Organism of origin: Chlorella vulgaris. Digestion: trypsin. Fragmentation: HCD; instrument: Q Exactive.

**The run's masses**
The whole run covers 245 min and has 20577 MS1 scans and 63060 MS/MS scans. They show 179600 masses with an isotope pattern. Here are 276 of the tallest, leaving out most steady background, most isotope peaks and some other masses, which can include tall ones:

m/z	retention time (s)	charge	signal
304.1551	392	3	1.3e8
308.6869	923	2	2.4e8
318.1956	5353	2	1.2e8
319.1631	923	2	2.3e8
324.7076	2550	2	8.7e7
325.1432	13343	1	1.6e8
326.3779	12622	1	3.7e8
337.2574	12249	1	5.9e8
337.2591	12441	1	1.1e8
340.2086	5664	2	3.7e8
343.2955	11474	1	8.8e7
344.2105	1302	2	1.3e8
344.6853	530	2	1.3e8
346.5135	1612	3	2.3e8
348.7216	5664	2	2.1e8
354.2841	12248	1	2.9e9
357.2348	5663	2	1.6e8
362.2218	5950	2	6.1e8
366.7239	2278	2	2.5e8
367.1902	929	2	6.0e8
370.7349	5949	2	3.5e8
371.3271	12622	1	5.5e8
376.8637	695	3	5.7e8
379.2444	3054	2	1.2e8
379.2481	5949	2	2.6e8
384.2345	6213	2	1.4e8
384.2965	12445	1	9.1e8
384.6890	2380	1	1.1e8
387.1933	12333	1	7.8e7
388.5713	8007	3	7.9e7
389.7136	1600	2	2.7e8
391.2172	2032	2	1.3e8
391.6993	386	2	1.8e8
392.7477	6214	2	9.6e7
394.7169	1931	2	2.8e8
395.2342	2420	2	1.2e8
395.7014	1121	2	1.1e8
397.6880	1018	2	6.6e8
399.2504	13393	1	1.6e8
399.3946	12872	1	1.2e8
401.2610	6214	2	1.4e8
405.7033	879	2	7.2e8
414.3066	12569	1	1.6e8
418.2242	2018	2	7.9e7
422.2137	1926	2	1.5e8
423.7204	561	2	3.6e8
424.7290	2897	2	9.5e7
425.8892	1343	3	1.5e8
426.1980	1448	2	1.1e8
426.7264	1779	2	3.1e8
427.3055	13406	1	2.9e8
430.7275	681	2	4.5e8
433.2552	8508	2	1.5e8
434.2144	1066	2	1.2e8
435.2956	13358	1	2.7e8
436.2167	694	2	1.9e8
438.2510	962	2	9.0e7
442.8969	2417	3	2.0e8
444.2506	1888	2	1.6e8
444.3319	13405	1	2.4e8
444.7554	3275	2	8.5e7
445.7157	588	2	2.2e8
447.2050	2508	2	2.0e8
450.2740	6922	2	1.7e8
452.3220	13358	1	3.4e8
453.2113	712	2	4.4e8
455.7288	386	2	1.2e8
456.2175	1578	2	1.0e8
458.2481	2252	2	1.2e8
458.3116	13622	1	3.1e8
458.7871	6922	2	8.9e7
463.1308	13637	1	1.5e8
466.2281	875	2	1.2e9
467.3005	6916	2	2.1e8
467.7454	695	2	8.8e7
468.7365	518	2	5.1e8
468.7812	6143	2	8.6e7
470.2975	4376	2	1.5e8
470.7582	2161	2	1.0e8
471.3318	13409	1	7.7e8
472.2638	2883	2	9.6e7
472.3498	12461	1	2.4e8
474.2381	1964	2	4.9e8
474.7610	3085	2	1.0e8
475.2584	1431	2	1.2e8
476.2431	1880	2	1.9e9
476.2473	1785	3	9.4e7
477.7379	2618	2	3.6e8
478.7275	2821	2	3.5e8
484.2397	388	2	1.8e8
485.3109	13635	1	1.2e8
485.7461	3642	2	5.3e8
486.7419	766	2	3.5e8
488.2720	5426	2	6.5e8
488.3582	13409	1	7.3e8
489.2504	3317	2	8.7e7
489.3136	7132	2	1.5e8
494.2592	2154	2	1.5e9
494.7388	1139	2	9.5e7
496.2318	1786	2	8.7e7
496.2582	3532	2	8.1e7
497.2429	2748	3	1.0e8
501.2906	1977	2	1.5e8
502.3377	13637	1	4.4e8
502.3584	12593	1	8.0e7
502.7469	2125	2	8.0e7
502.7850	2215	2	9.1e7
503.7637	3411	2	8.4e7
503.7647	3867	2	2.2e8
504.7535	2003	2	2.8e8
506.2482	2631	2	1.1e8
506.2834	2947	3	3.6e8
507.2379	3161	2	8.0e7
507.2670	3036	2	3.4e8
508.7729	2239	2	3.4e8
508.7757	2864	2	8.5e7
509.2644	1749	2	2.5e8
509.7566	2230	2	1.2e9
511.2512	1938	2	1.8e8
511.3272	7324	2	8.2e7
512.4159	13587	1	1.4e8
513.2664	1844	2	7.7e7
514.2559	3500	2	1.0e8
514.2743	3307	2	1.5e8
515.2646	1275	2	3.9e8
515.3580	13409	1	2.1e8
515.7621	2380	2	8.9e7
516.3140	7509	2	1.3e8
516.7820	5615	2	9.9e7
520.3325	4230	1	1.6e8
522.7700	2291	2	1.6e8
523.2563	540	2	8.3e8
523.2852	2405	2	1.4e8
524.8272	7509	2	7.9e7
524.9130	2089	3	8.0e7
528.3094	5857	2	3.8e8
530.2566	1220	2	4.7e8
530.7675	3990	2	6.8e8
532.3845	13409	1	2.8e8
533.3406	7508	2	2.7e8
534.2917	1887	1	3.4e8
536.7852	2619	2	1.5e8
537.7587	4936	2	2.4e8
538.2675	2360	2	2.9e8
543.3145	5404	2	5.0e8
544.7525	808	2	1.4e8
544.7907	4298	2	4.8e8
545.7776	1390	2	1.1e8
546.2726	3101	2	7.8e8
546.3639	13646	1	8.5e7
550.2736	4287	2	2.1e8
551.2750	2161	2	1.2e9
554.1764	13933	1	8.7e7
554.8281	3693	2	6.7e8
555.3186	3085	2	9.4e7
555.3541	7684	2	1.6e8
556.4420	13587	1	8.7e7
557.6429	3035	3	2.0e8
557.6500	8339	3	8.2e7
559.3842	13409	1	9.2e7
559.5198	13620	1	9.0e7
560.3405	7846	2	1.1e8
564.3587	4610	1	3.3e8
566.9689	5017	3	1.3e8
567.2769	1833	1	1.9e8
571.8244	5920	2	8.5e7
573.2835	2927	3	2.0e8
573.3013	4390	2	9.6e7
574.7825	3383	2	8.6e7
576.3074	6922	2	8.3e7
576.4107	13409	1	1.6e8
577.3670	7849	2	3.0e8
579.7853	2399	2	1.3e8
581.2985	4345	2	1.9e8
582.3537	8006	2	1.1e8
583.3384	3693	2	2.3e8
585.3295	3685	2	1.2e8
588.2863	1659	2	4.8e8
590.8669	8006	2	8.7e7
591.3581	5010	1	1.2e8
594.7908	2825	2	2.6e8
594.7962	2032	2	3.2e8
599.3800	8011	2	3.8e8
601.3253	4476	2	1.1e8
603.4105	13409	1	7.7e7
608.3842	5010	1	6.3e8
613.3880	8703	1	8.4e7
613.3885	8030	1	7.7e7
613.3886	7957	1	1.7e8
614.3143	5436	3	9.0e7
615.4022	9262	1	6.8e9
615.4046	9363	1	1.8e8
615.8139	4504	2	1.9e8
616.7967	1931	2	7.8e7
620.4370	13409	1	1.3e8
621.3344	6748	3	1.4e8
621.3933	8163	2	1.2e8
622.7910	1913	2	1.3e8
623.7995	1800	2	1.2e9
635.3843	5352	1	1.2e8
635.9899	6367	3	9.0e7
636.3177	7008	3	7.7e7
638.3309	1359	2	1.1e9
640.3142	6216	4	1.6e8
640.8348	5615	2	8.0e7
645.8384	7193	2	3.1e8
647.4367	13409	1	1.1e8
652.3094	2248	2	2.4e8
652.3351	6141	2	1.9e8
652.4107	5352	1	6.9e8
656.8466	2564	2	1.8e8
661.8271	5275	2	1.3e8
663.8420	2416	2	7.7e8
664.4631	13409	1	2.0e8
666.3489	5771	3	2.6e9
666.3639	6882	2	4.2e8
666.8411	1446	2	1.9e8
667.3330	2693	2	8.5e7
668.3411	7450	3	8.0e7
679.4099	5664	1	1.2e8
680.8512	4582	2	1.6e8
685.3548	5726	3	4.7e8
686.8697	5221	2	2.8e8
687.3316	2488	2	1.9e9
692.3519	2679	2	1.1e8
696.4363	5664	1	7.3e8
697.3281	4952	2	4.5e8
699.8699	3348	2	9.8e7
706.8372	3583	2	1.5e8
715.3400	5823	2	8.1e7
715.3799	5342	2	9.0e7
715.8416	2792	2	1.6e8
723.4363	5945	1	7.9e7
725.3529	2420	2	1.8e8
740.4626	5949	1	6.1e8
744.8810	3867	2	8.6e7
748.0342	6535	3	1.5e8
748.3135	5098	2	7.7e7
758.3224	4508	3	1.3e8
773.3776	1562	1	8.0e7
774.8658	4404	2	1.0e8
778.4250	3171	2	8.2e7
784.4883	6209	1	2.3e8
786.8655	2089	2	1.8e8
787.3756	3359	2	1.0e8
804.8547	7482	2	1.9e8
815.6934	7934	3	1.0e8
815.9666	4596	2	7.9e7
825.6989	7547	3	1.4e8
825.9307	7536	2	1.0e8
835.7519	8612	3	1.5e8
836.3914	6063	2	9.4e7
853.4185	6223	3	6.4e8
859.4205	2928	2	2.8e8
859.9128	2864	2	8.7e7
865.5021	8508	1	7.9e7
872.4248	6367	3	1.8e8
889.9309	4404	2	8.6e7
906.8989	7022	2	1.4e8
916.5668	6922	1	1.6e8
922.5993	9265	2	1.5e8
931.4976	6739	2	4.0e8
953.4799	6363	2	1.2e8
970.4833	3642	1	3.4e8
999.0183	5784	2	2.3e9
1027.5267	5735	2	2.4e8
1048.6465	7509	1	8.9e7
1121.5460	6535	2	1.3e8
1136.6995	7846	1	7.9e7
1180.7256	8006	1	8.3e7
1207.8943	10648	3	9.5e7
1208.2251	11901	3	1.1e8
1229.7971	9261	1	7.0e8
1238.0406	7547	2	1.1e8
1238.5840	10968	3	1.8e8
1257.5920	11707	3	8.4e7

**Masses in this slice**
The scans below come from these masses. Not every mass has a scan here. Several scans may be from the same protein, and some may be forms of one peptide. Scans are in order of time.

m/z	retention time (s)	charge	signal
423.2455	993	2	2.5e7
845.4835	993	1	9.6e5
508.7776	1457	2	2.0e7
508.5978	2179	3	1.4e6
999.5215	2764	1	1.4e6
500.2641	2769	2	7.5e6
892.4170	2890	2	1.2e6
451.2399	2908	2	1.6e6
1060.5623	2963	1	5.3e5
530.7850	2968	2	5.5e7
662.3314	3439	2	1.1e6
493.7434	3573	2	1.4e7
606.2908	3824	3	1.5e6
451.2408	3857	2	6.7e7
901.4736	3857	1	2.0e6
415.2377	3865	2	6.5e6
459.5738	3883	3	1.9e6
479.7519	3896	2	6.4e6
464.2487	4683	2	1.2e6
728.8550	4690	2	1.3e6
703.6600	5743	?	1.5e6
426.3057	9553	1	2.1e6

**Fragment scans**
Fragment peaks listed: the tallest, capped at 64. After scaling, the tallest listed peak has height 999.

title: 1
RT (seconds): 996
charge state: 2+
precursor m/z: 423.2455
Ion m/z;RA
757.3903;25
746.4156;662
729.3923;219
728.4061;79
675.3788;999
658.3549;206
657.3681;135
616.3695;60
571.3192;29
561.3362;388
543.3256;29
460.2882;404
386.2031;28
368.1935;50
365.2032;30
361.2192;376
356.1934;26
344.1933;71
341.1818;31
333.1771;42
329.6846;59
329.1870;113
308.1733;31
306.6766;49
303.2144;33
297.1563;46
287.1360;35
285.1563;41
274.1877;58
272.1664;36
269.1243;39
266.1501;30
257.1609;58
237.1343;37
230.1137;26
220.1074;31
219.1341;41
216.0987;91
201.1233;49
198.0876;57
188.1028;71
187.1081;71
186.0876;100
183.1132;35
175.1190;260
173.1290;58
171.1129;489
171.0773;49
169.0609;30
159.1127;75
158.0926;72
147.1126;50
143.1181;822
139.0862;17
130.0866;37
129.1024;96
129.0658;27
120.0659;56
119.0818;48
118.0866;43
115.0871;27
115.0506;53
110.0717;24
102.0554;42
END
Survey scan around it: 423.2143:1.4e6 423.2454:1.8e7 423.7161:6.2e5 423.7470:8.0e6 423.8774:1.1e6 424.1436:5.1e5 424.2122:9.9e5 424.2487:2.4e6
Peptide matches:
- VANTVSVR (prob. 0.99)
Peaks accounted for: 175.1190 y1, 274.1877 y2, 361.2192 y3, 460.2882 y4, 561.3362 y5, 675.3788 y6, 746.4156 y7, 171.1129 b2, 285.1563 b3, 386.2031 b4, 158.0926 y1-17, 344.1933 y3-17, 543.3256 y5-18, 272.1664 y5-18^2, 657.3681 y6-18, 658.3549 y6-17, 329.1870 y6-18^2, 728.4061 y7-18, 729.3923 y7-17, 368.1935 b4-18, 143.1181 a2, 257.1609 a3, 159.1127 int. VS-28, 173.1290 int. TV-28, 183.1132 int. TV-18, 186.0876 int. AN, 187.1081 int. VS, 188.1028 int. NT-28, 198.0876 int. NT-18, 201.1233 int. TV, 216.0987 int. NT, 269.1243 int. ANT-18, 287.1360 int. ANT

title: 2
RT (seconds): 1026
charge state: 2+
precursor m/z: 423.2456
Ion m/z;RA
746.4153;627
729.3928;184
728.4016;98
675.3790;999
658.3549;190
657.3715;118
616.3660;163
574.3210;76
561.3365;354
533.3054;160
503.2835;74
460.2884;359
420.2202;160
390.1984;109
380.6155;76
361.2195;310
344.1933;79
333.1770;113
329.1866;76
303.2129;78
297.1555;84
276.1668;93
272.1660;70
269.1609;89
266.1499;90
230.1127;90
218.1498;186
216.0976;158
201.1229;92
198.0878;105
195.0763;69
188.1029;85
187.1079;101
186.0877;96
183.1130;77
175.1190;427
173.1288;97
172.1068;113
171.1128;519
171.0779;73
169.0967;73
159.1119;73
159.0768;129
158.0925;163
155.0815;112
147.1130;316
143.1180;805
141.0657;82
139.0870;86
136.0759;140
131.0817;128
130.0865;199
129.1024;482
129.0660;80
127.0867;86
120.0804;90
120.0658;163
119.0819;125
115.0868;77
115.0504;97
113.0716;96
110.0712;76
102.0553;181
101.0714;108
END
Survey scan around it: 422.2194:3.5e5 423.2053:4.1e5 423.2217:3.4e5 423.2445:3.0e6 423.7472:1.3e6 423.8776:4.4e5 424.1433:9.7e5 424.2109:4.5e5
Same precursor as scan 1. Recurring here: that scan's b2, y1, y3, y4, y5, y6 and y7.
Peptide matches:
- VANTVSVR (prob. 0.99)
Peaks accounted for: 175.1190 y1, 361.2195 y3, 460.2884 y4, 561.3365 y5, 675.3790 y6, 746.4153 y7, 171.1128 b2, 158.0925 y1-17, 344.1933 y3-17, 272.1660 y5-18^2, 657.3715 y6-18, 658.3549 y6-17, 329.1866 y6-18^2, 728.4016 y7-18, 729.3928 y7-17, 143.1180 a2, 159.1119 int. VS-28, 169.0967 int. VS-18, 173.1288 int. TV-28, 183.1130 int. TV-18, 186.0877 int. AN, 187.1079 int. VS, 188.1029 int. NT-28, 198.0878 int. NT-18, 201.1229 int. TV, 216.0976 int. NT

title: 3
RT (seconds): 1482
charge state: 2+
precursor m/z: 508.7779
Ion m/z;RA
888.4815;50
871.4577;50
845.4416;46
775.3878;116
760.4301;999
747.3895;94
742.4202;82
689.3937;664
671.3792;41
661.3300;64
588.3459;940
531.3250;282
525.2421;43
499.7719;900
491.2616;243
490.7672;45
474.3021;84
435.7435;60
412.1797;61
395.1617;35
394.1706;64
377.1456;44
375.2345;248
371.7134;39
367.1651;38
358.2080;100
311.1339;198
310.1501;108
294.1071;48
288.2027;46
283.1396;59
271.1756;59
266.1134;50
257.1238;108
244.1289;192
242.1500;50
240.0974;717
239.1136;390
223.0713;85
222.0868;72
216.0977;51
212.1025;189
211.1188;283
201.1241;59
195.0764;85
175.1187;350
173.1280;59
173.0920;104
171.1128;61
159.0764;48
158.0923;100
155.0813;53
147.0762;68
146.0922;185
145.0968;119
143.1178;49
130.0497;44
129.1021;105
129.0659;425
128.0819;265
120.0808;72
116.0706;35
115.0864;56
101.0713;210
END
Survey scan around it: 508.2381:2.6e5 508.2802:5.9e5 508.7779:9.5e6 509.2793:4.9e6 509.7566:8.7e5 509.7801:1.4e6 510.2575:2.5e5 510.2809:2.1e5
Peptide matches:
- QQATGGVSLR (prob. 0.99)
Peaks accounted for: 175.1187 y1, 288.2027 y2, 375.2345 y3, 474.3021 y4, 531.3250 y5, 588.3459 y6, 689.3937 y7, 760.4301 y8, 888.4815 y9, 257.1238 b2, 158.0923 y1-17, 271.1756 y2-17, 358.2080 y3-17, 671.3792 y7-18, 742.4202 y8-18, 371.7134 y8-18^2, 871.4577 y9-17, 435.7435 y9-18^2, 239.1136 b2-18, 240.0974 b2-17, 310.1501 b3-18, 311.1339 b3-17, 412.1797 b4-17, 525.2421 b6-18, 101.0713 a1, 499.7719 precursor-18^2, 145.0968 int. AT-28, 155.0813 int. AT-18, 159.0764 int. TG, 173.0920 int. AT, 173.1280 int. SL-28, 201.1241 int. SL, 216.0977 int. TGG, 244.1289 int. GVS

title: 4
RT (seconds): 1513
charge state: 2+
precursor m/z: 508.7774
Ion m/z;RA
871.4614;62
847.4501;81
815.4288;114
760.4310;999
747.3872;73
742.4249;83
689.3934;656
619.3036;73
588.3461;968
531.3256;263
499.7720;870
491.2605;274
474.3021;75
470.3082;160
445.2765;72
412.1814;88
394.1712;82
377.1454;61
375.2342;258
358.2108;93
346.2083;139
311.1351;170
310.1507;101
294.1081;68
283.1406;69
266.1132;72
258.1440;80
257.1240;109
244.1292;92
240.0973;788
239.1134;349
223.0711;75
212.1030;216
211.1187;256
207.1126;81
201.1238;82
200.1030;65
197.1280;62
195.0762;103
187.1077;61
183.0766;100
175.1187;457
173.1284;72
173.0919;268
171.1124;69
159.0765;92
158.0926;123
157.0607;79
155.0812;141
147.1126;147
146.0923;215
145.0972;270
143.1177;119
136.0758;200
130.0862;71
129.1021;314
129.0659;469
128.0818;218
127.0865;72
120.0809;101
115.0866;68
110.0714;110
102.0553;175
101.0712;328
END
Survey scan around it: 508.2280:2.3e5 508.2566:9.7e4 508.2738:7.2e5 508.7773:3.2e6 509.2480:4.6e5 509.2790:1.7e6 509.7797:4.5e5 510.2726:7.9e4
The same precursor as scan 3. Shared peaks include that scan's b2, y1, y3, y4, y5, y6, y7 and y8.
Peptide matches:
- QQATGGVSLR (prob. 0.99)
Peaks accounted for: 175.1187 y1, 375.2342 y3, 474.3021 y4, 531.3256 y5, 588.3461 y6, 689.3934 y7, 760.4310 y8, 257.1240 b2, 158.0926 y1-17, 358.2108 y3-17, 742.4249 y8-18, 871.4614 y9-17, 239.1134 b2-18, 240.0973 b2-17, 310.1507 b3-18, 311.1351 b3-17, 412.1814 b4-17, 101.0712 a1, 499.7720 precursor-18^2, 145.0972 int. AT-28, 155.0812 int. AT-18, 159.0765 int. TG, 173.0919 int. AT, 173.1284 int. SL-28, 187.1077 int. VS, 200.1030 int. QA, 201.1238 int. SL, 244.1292 int. GVS

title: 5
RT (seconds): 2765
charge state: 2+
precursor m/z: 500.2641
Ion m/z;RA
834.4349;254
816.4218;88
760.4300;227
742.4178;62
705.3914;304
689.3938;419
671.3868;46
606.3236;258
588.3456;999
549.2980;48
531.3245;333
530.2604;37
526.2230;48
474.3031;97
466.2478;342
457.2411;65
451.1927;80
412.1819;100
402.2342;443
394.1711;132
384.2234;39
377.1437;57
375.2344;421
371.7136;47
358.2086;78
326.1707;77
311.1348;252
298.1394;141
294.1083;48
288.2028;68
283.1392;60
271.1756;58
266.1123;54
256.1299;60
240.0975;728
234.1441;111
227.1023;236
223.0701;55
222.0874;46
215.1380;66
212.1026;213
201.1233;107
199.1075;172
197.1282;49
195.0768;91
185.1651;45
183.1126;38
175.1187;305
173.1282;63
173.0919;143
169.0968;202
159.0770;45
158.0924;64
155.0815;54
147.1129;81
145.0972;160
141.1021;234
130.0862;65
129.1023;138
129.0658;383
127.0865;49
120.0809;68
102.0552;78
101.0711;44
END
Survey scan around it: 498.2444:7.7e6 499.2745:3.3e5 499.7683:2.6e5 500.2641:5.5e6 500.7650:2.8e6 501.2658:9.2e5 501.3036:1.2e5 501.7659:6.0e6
Compared with scan 4, the neutral mass is about 17.03 Da lighter. The peaks in common include that scan's y1, y3, y4, y5, y6, y7 and y8. Moved by the same mass: scan 4's b2 to 240.0975.
Peptide matches:
- (-17.03)-QQATGGVSLR (prob. 0.99)
Peaks accounted for: 175.1187 y1, 288.2028 y2, 375.2344 y3, 474.3031 y4, 531.3245 y5, 588.3456 y6, 689.3938 y7, 760.4300 y8, 240.0975 b2, 311.1348 b3, 412.1819 b4, 526.2230 b6, 158.0924 y1-17, 271.1756 y2-17, 358.2086 y3-17, 671.3868 y7-18, 742.4178 y8-18, 371.7136 y8-18^2, 222.0874 b2-18, 223.0701 b2-17, 294.1083 b3-17, 394.1711 b4-18, 451.1927 b5-18, 212.1026 a2, 283.1392 a3, 145.0972 int. AT-28, 155.0815 int. AT-18, 159.0770 int. TG, 173.0919 int. AT, 173.1282 int. SL-28, 183.1126 int. SL-18, 201.1233 int. SL, 101.0711 Imm-Q

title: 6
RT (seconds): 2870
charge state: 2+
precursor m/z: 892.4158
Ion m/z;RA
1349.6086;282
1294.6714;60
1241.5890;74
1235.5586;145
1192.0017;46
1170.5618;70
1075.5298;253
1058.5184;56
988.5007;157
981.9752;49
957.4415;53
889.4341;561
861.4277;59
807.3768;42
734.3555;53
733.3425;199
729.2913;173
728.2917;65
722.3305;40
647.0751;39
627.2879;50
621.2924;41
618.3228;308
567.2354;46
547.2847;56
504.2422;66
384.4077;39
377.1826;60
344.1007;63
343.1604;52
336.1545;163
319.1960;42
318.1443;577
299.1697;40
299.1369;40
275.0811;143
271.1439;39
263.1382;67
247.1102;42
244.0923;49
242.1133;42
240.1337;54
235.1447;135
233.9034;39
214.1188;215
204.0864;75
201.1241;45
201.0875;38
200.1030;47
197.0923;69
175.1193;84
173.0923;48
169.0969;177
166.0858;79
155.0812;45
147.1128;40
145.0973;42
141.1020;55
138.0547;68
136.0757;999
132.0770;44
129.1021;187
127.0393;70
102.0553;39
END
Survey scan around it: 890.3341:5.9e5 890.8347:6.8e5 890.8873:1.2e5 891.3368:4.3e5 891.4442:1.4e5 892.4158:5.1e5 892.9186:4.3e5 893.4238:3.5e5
Peptide matches:
- ATYVNC(+57.02)SVGVDANNTAK (prob. 0.99)
Peaks accounted for: 147.1128 y1, 319.1960 y3, 547.2847 y5, 618.3228 y6, 733.3425 y7, 889.4341 y9, 988.5007 y10, 1075.5298 y11, 1235.5586 y12, 1349.6086 y13, 173.0923 b2, 336.1545 b3, 129.1021 y1-18, 201.1241 y2-17, 1058.5184 y11-17, 155.0812 b2-18, 318.1443 b3-18, 145.0973 a2, 214.1188 int. VN, 235.1447 int. YV-28, 263.1382 int. YV, 275.0811 int. NC(+57.02), 343.1604 int. GVDA, 377.1826 int. YVN, 136.0757 Imm-Y

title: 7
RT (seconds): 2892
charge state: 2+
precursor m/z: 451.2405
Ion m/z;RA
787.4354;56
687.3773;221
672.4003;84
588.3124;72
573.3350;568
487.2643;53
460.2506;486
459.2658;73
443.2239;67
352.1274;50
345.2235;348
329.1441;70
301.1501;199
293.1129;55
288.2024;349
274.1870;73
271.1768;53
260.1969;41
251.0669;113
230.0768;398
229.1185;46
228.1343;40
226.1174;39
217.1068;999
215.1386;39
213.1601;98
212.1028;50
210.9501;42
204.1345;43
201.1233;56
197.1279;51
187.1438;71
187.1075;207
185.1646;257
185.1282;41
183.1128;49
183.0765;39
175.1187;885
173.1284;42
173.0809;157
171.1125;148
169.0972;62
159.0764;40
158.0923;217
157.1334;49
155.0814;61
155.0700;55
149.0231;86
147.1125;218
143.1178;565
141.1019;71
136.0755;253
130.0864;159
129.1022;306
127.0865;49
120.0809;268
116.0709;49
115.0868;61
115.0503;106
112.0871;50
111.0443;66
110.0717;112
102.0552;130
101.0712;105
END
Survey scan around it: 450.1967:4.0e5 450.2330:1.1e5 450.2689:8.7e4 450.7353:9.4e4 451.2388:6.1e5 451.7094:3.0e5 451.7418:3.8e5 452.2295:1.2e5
Peptide matches:
- GGDVLDGLR (prob. 0.99)
Peaks accounted for: 175.1187 y1, 288.2024 y2, 345.2235 y3, 460.2506 y4, 573.3350 y5, 672.4003 y6, 787.4354 y7, 115.0503 b2, 230.0768 b3, 329.1441 b4, 158.0923 y1-17, 271.1768 y2-17, 443.2239 y4-17, 301.1501 a4, 112.0871 Imm-R-17

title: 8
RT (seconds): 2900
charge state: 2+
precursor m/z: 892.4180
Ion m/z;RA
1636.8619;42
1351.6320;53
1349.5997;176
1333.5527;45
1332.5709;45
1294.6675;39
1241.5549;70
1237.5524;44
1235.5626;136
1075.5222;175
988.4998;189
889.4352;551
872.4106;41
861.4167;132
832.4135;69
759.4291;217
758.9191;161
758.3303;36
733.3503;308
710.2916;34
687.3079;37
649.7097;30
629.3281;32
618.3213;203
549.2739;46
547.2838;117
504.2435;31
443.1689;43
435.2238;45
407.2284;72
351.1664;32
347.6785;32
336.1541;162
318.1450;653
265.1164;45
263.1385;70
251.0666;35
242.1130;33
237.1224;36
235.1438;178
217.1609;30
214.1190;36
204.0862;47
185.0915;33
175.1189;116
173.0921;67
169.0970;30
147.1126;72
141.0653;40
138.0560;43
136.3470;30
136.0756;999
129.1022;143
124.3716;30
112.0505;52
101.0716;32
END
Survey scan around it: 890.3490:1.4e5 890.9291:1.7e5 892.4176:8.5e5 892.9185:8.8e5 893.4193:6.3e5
Same precursor as scan 6. Recurring here: that scan's y5, y6, y7, y9, y10, y11, y12 and y13.
Peptide matches:
- ATYVNC(+57.02)SVGVDANNTAK (prob. 0.99)
Peaks accounted for: 147.1126 y1, 547.2838 y5, 618.3213 y6, 733.3503 y7, 832.4135 y8, 889.4352 y9, 988.4998 y10, 1075.5222 y11, 1235.5626 y12, 1349.5997 y13, 173.0921 b2, 336.1541 b3, 435.2238 b4, 549.2739 b5, 1237.5524 b12, 129.1022 y1-18, 872.4106 y9-17, 1332.5709 y13-17, 318.1450 b3-18, 407.2284 a4, 214.1190 int. VN, 235.1438 int. YV-28, 237.1224 int. TY-28, 263.1385 int. YV, 265.1164 int. TY, 136.0756 Imm-Y

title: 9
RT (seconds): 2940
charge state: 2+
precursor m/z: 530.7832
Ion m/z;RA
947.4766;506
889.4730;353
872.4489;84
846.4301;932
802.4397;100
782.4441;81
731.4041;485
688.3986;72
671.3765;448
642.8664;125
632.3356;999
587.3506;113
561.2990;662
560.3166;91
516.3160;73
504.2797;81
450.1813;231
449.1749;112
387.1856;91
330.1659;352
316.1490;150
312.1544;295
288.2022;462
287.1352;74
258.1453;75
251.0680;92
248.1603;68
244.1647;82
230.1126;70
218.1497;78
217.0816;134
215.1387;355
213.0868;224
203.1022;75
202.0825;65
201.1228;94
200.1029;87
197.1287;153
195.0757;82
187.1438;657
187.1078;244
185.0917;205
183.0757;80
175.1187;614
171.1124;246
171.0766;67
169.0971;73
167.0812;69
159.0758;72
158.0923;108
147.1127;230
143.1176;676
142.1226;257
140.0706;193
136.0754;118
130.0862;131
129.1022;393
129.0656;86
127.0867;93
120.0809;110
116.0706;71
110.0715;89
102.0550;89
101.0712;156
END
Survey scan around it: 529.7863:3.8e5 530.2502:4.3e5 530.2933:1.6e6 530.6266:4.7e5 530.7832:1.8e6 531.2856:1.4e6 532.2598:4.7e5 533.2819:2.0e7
Peptide matches:
- ITDVAGSLER (prob. 0.99)
Peaks accounted for: 175.1187 y1, 504.2797 y4, 561.2990 y5, 632.3356 y6, 731.4041 y7, 846.4301 y8, 947.4766 y9, 215.1387 b2, 330.1659 b3, 158.0923 y1-17, 287.1352 y2-17, 197.1287 b2-18, 312.1544 b3-18, 187.1438 a2, 101.0712 int. AG-28, 129.0656 int. AG, 143.1176 int. VA-28, 171.1124 int. VA, 201.1228 int. SL, 217.0816 int. TD, 258.1453 int. GSL, 316.1490 int. TDV, 387.1856 int. TDVA, 102.0550 Imm-E

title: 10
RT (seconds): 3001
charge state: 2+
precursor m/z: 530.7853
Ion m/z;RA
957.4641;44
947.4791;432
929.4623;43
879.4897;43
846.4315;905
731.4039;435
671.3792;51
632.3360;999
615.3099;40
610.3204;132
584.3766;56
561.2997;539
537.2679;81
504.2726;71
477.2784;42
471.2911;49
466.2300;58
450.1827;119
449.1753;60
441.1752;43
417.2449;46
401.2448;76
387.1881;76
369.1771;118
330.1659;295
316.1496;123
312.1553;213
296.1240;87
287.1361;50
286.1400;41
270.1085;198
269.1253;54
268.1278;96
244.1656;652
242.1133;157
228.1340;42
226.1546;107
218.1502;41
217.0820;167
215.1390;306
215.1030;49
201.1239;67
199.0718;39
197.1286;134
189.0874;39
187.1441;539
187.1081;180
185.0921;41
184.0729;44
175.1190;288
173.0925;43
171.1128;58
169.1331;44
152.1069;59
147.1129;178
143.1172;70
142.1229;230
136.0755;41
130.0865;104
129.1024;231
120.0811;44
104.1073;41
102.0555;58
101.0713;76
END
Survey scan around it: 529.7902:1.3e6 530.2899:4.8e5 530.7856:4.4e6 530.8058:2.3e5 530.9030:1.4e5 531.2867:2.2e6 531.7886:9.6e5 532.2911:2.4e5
Same precursor as scan 9. The peaks in common include that scan's b3, y1, y4, y5, y6, y7, y8 and y9.
Peptide matches:
- ITDVAGSLER (prob. 0.99)
Peaks accounted for: 175.1190 y1, 417.2449 y3, 504.2726 y4, 561.2997 y5, 632.3360 y6, 731.4039 y7, 846.4315 y8, 947.4791 y9, 215.1390 b2, 330.1659 b3, 287.1361 y2-17, 615.3099 y6-17, 929.4623 y9-18, 197.1286 b2-18, 312.1553 b3-18, 187.1441 a2, 143.1172 int. VA-28, 171.1128 int. VA, 187.1081 int. DV-28, 189.0874 int. TD-28, 199.0718 int. TD-18, 201.1239 int. SL, 215.1030 int. DV, 217.0820 int. TD, 228.1340 int. VAG, 286.1400 int. DVA, 316.1496 int. TDV, 387.1881 int. TDVA, 102.0555 Imm-E

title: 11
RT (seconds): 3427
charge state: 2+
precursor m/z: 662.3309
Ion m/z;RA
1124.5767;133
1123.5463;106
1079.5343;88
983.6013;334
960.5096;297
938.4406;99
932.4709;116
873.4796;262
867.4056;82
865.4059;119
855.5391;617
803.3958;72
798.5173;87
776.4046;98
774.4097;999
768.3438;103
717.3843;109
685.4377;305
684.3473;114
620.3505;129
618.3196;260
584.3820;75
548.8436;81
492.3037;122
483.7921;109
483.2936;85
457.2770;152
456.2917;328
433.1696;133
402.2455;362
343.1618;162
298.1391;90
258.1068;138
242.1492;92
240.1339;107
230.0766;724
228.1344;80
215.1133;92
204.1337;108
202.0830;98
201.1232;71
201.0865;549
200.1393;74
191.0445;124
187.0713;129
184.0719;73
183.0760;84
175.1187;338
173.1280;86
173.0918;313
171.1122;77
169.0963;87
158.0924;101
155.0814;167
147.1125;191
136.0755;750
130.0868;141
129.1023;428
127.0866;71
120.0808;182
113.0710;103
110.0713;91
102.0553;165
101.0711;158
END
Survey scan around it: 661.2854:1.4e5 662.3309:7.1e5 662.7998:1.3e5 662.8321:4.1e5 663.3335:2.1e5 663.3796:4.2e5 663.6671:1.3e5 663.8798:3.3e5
Peptide matches:
- AEYSVGVTDAGVR (prob. 0.99)
Peaks accounted for: 175.1187 y1, 402.2455 y4, 618.3196 y6, 717.3843 y7, 774.4097 y8, 873.4796 y9, 960.5096 y10, 201.0865 b2, 158.0924 y1-17, 183.0760 b2-18, 433.1696 b4-18, 173.0918 a2, 228.1344 int. AGV, 343.1618 int. DAGV, 102.0553 Imm-E, 136.0755 Imm-Y

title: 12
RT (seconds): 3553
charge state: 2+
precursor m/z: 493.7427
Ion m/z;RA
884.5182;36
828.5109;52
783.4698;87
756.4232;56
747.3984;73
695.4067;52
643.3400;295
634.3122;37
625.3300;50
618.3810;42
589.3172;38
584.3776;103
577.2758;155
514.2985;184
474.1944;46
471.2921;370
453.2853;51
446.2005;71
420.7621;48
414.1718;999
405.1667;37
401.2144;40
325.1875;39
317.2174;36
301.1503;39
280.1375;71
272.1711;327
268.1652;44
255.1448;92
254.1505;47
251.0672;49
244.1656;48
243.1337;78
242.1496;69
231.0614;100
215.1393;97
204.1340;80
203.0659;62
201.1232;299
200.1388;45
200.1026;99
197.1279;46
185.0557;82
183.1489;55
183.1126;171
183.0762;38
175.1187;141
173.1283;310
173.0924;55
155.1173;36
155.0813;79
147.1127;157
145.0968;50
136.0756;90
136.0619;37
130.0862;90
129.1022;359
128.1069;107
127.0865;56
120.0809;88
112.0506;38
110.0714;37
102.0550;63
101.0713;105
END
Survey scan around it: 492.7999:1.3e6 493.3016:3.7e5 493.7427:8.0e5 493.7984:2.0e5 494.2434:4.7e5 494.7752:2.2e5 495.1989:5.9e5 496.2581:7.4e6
Peptide matches:
- DDIELEPR (prob. 0.99)
Peaks accounted for: 175.1187 y1, 272.1711 y2, 401.2144 y3, 514.2985 y4, 643.3400 y5, 756.4232 y6, 231.0614 b2, 255.1448 y2-17, 625.3300 y5-18, 203.0659 a2, 102.0550 Imm-E
Probable co-eluting peptide: VTAQLPGLGK/2 at m/z 492.30, with 147.1127 y1, 201.1232 b2, 204.1340 y2, 317.2174 y3, 471.2921 y5, 584.3776 y6, 783.4698 y8, 884.5182 y9

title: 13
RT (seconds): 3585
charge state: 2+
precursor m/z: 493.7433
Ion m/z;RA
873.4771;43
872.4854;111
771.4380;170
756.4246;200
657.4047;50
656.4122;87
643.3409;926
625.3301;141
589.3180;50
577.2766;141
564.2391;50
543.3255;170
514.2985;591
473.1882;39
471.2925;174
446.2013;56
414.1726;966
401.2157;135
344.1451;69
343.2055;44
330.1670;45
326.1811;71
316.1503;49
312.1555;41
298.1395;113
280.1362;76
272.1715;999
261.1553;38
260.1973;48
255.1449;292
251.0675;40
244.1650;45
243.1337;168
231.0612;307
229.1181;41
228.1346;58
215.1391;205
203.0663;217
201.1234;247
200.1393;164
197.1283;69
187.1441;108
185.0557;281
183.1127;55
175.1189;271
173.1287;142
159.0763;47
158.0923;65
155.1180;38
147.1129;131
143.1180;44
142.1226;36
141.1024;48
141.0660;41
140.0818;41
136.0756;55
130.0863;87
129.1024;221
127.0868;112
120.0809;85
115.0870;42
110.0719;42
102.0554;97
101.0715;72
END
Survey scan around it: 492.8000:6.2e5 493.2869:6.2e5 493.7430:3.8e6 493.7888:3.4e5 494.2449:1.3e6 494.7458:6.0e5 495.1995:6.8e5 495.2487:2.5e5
Same precursor as scan 12. The peaks in common include scan 12's b2, y1, y2, y3, y4, y5 and y6.
Peptide matches:
- DDIELEPR (prob. 0.99)
Peaks accounted for: 175.1189 y1, 272.1715 y2, 401.2157 y3, 514.2985 y4, 643.3409 y5, 756.4246 y6, 231.0612 b2, 344.1451 b3, 473.1882 b4, 158.0923 y1-17, 255.1449 y2-17, 625.3301 y5-18, 203.0663 a2, 316.1503 a3, 201.1234 int. DI-28, 215.1391 int. IE-28, 229.1181 int. DI, 243.1337 int. IE, 102.0554 Imm-E

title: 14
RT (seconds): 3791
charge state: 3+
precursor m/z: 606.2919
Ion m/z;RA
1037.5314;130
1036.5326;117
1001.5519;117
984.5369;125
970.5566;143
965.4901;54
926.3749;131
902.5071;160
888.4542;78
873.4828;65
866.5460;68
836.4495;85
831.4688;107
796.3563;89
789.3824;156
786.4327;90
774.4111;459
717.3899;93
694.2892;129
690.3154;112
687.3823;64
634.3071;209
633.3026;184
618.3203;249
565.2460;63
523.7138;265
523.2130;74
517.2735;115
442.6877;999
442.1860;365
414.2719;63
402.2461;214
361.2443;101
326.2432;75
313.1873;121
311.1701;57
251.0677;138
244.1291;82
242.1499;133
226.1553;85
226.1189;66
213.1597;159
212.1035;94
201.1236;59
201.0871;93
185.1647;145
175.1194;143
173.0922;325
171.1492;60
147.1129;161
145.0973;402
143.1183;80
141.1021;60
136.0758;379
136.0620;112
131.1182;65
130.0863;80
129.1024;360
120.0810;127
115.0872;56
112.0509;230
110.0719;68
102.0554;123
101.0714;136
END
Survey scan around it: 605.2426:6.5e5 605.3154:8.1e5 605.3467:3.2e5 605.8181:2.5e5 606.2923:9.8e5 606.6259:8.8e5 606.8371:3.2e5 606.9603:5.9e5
Relative to scan 11, the neutral mass is about 493.21 Da heavier. Recurring here: that scan's y1, y4, y6, y7, y8 and y9. Shifted by that mass: that scan's b2 to 694.2892 (b7 here).
Peptide matches:
- ANHGNAEYSVGVTDAGVR (prob. 0.99)
Peaks accounted for: 175.1194 y1, 402.2461 y4, 517.2735 y5, 618.3203 y6, 717.3899 y7, 774.4111 y8, 873.4828 y9, 565.2460 b6, 694.2892 b7, 926.3749 b9-18, 226.1189 int. SVG-18, 244.1291 int. SVG, 102.0554 Imm-E, 110.0719 Imm-H, 136.0758 Imm-Y

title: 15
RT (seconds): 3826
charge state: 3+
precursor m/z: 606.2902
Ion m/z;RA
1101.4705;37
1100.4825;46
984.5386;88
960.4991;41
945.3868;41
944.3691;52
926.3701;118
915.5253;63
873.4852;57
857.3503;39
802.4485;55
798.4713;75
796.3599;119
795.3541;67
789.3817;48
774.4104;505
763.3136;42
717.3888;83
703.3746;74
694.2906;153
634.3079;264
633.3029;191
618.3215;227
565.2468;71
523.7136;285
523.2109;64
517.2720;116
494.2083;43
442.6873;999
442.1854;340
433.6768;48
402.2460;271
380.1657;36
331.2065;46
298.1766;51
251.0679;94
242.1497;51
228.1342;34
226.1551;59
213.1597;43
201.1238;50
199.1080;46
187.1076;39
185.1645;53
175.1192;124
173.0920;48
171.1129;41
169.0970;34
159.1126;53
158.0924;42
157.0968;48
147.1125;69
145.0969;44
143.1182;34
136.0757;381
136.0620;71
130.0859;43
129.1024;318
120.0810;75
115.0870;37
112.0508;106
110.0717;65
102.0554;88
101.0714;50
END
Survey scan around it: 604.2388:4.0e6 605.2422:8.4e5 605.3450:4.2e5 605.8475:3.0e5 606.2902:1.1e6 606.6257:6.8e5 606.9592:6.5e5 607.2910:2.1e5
The same precursor as scan 14. Shared peaks include that scan's b7, y1, y4, y5, y6, y7, y8 and y9.
Peptide matches:
- ANHGNAEYSVGVTDAGVR (prob. 0.99)
Peaks accounted for: 175.1192 y1, 331.2065 y3, 402.2460 y4, 517.2720 y5, 618.3215 y6, 717.3888 y7, 774.4104 y8, 873.4852 y9, 960.4991 y10, 380.1657 b4, 494.2083 b5, 565.2468 b6, 694.2906 b7, 857.3503 b8, 944.3691 b9, 1100.4825 b11, 926.3701 b9-18, 158.0924 a2, 228.1342 int. AGV, 102.0554 Imm-E, 110.0717 Imm-H, 136.0757 Imm-Y

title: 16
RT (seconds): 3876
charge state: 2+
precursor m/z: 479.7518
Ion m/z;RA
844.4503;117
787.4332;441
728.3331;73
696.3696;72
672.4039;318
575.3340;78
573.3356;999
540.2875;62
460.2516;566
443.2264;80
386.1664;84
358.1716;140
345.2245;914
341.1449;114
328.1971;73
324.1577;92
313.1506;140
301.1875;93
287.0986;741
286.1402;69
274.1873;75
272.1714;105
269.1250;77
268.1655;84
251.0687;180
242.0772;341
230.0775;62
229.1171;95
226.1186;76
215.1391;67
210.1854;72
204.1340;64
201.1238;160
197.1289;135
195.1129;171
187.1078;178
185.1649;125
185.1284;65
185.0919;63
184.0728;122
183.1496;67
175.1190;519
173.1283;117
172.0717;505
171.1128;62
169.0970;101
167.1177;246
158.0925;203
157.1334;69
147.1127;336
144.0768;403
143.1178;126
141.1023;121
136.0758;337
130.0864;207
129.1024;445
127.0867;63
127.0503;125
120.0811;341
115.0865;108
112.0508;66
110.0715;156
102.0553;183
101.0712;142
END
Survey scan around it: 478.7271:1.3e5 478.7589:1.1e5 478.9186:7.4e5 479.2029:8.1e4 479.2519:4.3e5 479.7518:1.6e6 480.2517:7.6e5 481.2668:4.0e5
Against scan 7, this peptide measures about 57.02 Da heavier. The peaks in common include scan 7's y1, y3, y4, y5, y6 and y7. Shifted by that mass: that scan's b2 to 172.0717, b3 to 287.0986, b4 to 386.1664.
Peptide matches:
- (+57.02)-GGDVLDGLR (prob. 0.90)
Peaks accounted for: 175.1190 y1, 345.2245 y3, 460.2516 y4, 573.3356 y5, 672.4039 y6, 787.4332 y7, 844.4503 y8, 172.0717 b2, 287.0986 b3, 386.1664 b4, 158.0925 y1-17, 328.1971 y3-17, 443.2264 y4-17, 144.0768 a2, 358.1716 a4, 143.1178 int. GL-28, 171.1128 int. GL, 201.1238 int. LD-28, 229.1171 int. LD, 286.1402 int. LDG

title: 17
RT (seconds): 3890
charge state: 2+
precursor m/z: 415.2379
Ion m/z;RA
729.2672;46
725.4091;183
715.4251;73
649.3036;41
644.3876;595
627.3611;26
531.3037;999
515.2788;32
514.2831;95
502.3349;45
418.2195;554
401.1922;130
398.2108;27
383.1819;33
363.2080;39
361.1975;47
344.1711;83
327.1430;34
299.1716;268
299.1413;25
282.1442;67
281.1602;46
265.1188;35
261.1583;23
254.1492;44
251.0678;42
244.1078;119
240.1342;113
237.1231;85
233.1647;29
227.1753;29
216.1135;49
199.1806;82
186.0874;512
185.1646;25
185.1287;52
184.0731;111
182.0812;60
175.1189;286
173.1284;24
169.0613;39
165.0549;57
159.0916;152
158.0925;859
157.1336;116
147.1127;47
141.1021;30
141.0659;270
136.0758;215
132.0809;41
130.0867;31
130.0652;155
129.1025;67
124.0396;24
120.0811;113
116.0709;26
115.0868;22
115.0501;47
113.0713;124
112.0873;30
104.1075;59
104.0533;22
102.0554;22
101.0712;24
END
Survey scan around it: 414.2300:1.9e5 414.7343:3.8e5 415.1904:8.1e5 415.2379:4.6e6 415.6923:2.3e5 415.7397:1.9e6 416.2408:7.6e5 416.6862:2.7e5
Peptide matches:
- NAIIGWR (prob. 0.99)
Peaks accounted for: 175.1189 y1, 361.1975 y2, 418.2195 y3, 531.3037 y4, 644.3876 y5, 715.4251 y6, 186.0874 b2, 299.1716 b3, 344.1711 y2-17, 401.1922 y3-17, 627.3611 y5-17, 169.0613 b2-17, 281.1602 b3-18, 282.1442 b3-17, 158.0925 a2, 157.1336 int. AI-28, 185.1287 int. AI, 199.1806 int. II-28, 216.1135 int. GW-28, 227.1753 int. II, 244.1078 int. GW, 112.0873 Imm-R-17, 159.0916 Imm-W

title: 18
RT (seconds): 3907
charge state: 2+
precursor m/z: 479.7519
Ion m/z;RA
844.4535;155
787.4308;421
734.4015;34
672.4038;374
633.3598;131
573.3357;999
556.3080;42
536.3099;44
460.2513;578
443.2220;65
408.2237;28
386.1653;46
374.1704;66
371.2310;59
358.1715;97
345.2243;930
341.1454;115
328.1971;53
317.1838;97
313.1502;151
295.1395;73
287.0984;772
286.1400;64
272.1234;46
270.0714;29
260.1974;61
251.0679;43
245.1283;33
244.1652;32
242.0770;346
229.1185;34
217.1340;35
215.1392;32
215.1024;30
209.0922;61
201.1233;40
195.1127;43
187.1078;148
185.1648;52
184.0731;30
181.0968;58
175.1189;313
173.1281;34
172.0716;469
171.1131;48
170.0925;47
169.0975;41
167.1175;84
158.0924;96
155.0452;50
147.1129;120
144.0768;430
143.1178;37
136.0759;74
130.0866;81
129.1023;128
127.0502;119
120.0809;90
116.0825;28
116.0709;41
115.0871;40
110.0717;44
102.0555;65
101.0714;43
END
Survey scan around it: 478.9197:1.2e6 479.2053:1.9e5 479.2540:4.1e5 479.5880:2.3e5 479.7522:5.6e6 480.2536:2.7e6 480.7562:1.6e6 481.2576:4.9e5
Same precursor as scan 16. Recurring here: scan 16's b4, y1, y3, y4, y5, y6, y7 and y8.
Peptide matches:
- (+57.02)-GGDVLDGLR (prob. 0.85)
Peaks accounted for: 175.1189 y1, 345.2243 y3, 460.2513 y4, 573.3357 y5, 672.4038 y6, 787.4308 y7, 844.4535 y8, 172.0716 b2, 287.0984 b3, 386.1653 b4, 158.0924 y1-17, 328.1971 y3-17, 443.2220 y4-17, 556.3080 y5-17, 144.0768 a2, 358.1715 a4, 143.1178 int. GL-28, 171.1131 int. GL, 187.1078 int. DV-28, 201.1233 int. LD-28, 215.1024 int. DV, 229.1185 int. LD, 272.1234 int. GDV, 286.1400 int. LDG

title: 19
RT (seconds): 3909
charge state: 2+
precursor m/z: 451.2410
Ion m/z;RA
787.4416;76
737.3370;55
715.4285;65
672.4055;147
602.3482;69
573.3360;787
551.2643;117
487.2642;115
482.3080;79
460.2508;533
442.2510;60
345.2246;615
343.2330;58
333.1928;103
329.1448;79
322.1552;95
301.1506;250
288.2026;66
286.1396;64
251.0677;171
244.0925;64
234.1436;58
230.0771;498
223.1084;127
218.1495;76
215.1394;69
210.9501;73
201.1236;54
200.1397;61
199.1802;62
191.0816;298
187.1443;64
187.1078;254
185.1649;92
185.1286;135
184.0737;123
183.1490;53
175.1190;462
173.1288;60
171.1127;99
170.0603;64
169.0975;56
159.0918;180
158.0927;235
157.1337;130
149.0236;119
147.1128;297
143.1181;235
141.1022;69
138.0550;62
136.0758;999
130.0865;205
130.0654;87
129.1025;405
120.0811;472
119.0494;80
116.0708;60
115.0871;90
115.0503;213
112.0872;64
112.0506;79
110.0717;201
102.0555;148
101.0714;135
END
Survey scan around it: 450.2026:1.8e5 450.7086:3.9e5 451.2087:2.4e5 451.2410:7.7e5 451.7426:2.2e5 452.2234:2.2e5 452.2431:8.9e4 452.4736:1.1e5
The same precursor as scan 7, but 17 min later. Recurring here: scan 7's b3, b4, y1, y2, y3, y4, y5 and y6.
Peptide matches:
- GGDVLDGLR (prob. 0.99)
Peaks accounted for: 175.1190 y1, 288.2026 y2, 345.2246 y3, 460.2508 y4, 573.3360 y5, 672.4055 y6, 115.0503 b2, 230.0771 b3, 329.1448 b4, 158.0927 y1-17, 301.1506 a4, 286.1396 int. LDG, 112.0872 Imm-R-17

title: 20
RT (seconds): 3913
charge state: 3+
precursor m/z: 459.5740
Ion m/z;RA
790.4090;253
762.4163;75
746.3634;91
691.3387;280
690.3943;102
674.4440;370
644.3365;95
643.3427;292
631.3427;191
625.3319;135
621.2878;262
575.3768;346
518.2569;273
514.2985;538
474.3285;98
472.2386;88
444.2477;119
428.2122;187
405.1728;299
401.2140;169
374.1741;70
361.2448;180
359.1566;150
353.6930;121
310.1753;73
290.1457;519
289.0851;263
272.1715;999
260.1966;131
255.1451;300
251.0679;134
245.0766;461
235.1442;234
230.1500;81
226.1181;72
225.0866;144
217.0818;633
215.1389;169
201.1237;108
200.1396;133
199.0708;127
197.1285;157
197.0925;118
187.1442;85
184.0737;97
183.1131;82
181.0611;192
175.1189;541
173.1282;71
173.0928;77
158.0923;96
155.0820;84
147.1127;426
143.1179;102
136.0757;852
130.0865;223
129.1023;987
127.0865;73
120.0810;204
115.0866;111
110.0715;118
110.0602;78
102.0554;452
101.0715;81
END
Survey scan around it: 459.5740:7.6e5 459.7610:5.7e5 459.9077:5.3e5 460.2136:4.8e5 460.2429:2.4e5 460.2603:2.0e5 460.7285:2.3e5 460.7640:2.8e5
Against scan 13, the neutral mass is about 390.23 Da heavier. Shared peaks include that scan's y1, y2, y3, y4 and y5. Shifted by that mass: that scan's b2 to 621.2878 (b5 here).
Peptide matches:
- YVKDDIELEPR (prob. 0.99)
Peaks accounted for: 175.1189 y1, 272.1715 y2, 401.2140 y3, 514.2985 y4, 643.3427 y5, 621.2878 b5, 158.0923 y1-17, 255.1451 y2-17, 625.3319 y5-18, 235.1442 a2, 359.1566 int. KDD, 472.2386 int. KDDI, 102.0554 Imm-E, 136.0757 Imm-Y
Probable co-eluting peptide: DEVTLTLK/2 at m/z 459.76, with 147.1127 y1, 245.0766 b2, 260.1966 y2, 361.2448 y3, 474.3285 y4, 575.3768 y5, 674.4440 y6

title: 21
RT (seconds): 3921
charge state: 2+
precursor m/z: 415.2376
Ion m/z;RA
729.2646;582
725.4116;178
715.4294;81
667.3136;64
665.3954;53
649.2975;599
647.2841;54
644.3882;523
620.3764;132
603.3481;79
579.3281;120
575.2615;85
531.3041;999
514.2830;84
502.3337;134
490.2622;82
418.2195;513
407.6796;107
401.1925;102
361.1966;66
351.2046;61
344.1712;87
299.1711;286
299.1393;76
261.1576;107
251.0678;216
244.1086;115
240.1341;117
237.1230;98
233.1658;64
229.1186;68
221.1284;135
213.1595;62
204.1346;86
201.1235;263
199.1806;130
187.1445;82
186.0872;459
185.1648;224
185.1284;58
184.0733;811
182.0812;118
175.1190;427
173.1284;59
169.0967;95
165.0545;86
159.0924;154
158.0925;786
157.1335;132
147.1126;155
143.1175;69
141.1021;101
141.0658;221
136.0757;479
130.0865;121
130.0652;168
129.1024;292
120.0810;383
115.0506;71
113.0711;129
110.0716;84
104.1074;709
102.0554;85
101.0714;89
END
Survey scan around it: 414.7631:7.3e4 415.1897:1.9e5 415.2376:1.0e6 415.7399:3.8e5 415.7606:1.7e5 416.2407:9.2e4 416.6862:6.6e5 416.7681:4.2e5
Same precursor as scan 17. Shared peaks include that scan's b2, b3, y1, y2, y3, y4, y5 and y6.
Peptide matches:
- NAIIGWR (prob. 0.99)
Peaks accounted for: 175.1190 y1, 361.1966 y2, 418.2195 y3, 531.3041 y4, 644.3882 y5, 715.4294 y6, 186.0872 b2, 299.1711 b3, 344.1712 y2-17, 401.1925 y3-17, 158.0925 a2, 159.0924 Imm-W

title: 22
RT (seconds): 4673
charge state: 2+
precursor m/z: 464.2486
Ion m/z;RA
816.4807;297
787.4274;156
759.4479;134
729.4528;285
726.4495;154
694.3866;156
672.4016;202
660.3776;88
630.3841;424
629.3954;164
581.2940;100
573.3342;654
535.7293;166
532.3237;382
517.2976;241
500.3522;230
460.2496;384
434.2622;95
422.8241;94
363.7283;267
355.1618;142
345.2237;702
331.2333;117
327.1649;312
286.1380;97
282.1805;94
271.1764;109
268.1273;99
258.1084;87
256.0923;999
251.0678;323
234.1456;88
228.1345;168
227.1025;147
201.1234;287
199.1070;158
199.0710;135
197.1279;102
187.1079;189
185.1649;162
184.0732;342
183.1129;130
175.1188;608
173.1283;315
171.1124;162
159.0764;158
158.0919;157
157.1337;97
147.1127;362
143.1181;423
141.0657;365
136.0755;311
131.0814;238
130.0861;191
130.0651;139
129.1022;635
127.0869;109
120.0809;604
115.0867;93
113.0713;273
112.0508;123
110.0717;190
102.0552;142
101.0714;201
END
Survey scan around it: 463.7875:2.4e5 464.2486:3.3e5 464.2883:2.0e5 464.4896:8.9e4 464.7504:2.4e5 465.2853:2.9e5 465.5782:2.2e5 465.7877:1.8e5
Compared with scan 19, the neutral mass is about 26.02 Da heavier. The peaks in common include that scan's y1, y3, y4, y5 and y6. Moved by the same mass: that scan's b2 to 141.0657, b3 to 256.0923, b4 to 355.1618.
Peptide matches:
- (+26.02)-GGDVLDGLR (prob. 0.85)
Peaks accounted for: 175.1188 y1, 345.2237 y3, 460.2496 y4, 573.3342 y5, 672.4016 y6, 787.4274 y7, 141.0657 b2, 256.0923 b3, 355.1618 b4, 158.0919 y1-17, 271.1764 y2-17, 113.0713 a2, 327.1649 a4, 286.1380 int. LDG

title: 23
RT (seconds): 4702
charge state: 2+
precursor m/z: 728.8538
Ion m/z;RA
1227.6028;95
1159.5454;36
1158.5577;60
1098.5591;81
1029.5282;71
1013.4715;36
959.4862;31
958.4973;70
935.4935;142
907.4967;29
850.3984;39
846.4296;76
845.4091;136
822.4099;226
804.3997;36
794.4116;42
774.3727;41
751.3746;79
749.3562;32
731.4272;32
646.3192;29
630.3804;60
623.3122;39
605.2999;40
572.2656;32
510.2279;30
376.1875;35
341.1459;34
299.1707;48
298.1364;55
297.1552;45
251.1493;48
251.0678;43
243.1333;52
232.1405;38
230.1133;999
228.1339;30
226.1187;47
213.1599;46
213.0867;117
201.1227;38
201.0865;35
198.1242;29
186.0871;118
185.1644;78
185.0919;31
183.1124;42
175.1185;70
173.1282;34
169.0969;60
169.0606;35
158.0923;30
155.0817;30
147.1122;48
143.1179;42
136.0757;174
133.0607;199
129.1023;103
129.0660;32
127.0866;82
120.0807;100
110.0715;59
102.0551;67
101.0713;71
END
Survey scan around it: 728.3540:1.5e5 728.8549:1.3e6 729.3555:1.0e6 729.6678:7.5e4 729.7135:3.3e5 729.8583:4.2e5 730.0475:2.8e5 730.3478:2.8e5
Peptide matches:
- LHDGSLQAIYEPN (prob. 0.99)
Peaks accounted for: 133.0607 y1, 230.1133 y2, 251.1493 b2, 510.2279 b5, 623.3122 b6, 751.3746 b7, 376.1875 b7^2, 822.4099 b8, 935.4935 b9, 1098.5591 b10, 1227.6028 b11, 213.0867 y2-17, 341.1459 y3-18, 605.2999 b6-18, 804.3997 b8-18, 794.4116 a8, 907.4967 a9, 173.1282 int. SL-28, 183.1124 int. SL-18, 201.1227 int. SL, 101.0713 Imm-Q, 102.0551 Imm-E, 110.0715 Imm-H, 136.0757 Imm-Y

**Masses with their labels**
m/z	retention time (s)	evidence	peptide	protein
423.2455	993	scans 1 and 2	VANTVSVR	Uncharacterized protein (A0A9D4TKD1)
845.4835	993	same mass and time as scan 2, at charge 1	VANTVSVR	Uncharacterized protein (A0A9D4TKD1)
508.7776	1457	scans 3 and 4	QQATGGVSLR	Uncharacterized protein (A0A9D4TKD1)
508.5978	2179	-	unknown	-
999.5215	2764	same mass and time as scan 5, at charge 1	(-17.03)-QQATGGVSLR	Uncharacterized protein (A0A9D4TKD1)
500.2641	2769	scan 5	(-17.03)-QQATGGVSLR	Uncharacterized protein (A0A9D4TKD1)
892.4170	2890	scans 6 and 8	ATYVNC(+57.02)SVGVDANNTAK	Uncharacterized protein (A0A9D4TKD1)
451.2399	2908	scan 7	GGDVLDGLR	Uncharacterized protein (A0A9D4TKD1)
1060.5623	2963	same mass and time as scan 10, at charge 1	ITDVAGSLER	Uncharacterized protein (A0A9D4TKD1)
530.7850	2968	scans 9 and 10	ITDVAGSLER	Uncharacterized protein (A0A9D4TKD1)
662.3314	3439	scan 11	AEYSVGVTDAGVR	Uncharacterized protein (A0A9D4TKD1)
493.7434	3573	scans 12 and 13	DDIELEPR	Uncharacterized protein (A0A9D4TKD1)
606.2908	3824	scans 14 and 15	ANHGNAEYSVGVTDAGVR	Uncharacterized protein (A0A9D4TKD1)
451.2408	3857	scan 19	GGDVLDGLR	Uncharacterized protein (A0A9D4TKD1)
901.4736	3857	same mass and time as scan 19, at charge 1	GGDVLDGLR	Uncharacterized protein (A0A9D4TKD1)
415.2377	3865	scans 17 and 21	NAIIGWR	Uncharacterized protein (A0A9D4TKD1)
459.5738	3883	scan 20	YVKDDIELEPR	Uncharacterized protein (A0A9D4TKD1)
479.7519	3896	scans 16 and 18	(+57.02)-GGDVLDGLR	Uncharacterized protein (A0A9D4TKD1)
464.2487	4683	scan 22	(+26.02)-GGDVLDGLR	Uncharacterized protein (A0A9D4TKD1)
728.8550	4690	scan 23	LHDGSLQAIYEPN	Uncharacterized protein (A0A9D4TKD1)
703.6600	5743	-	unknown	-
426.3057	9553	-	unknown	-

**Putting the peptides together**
- Scans 1, 2, 3, 4, 5, 6, 7, 8, 9, 10, 11, 12, 13, 14, 15, 16, 17, 18, 19, 20, 21, 22 and 23: 11 peptides of Uncharacterized protein (D9Q98_006435, A0A9D4TKD1). These scans cover residues 16-52, 57-69, 77-84, 92-118 and 133-150 of its 228 residues.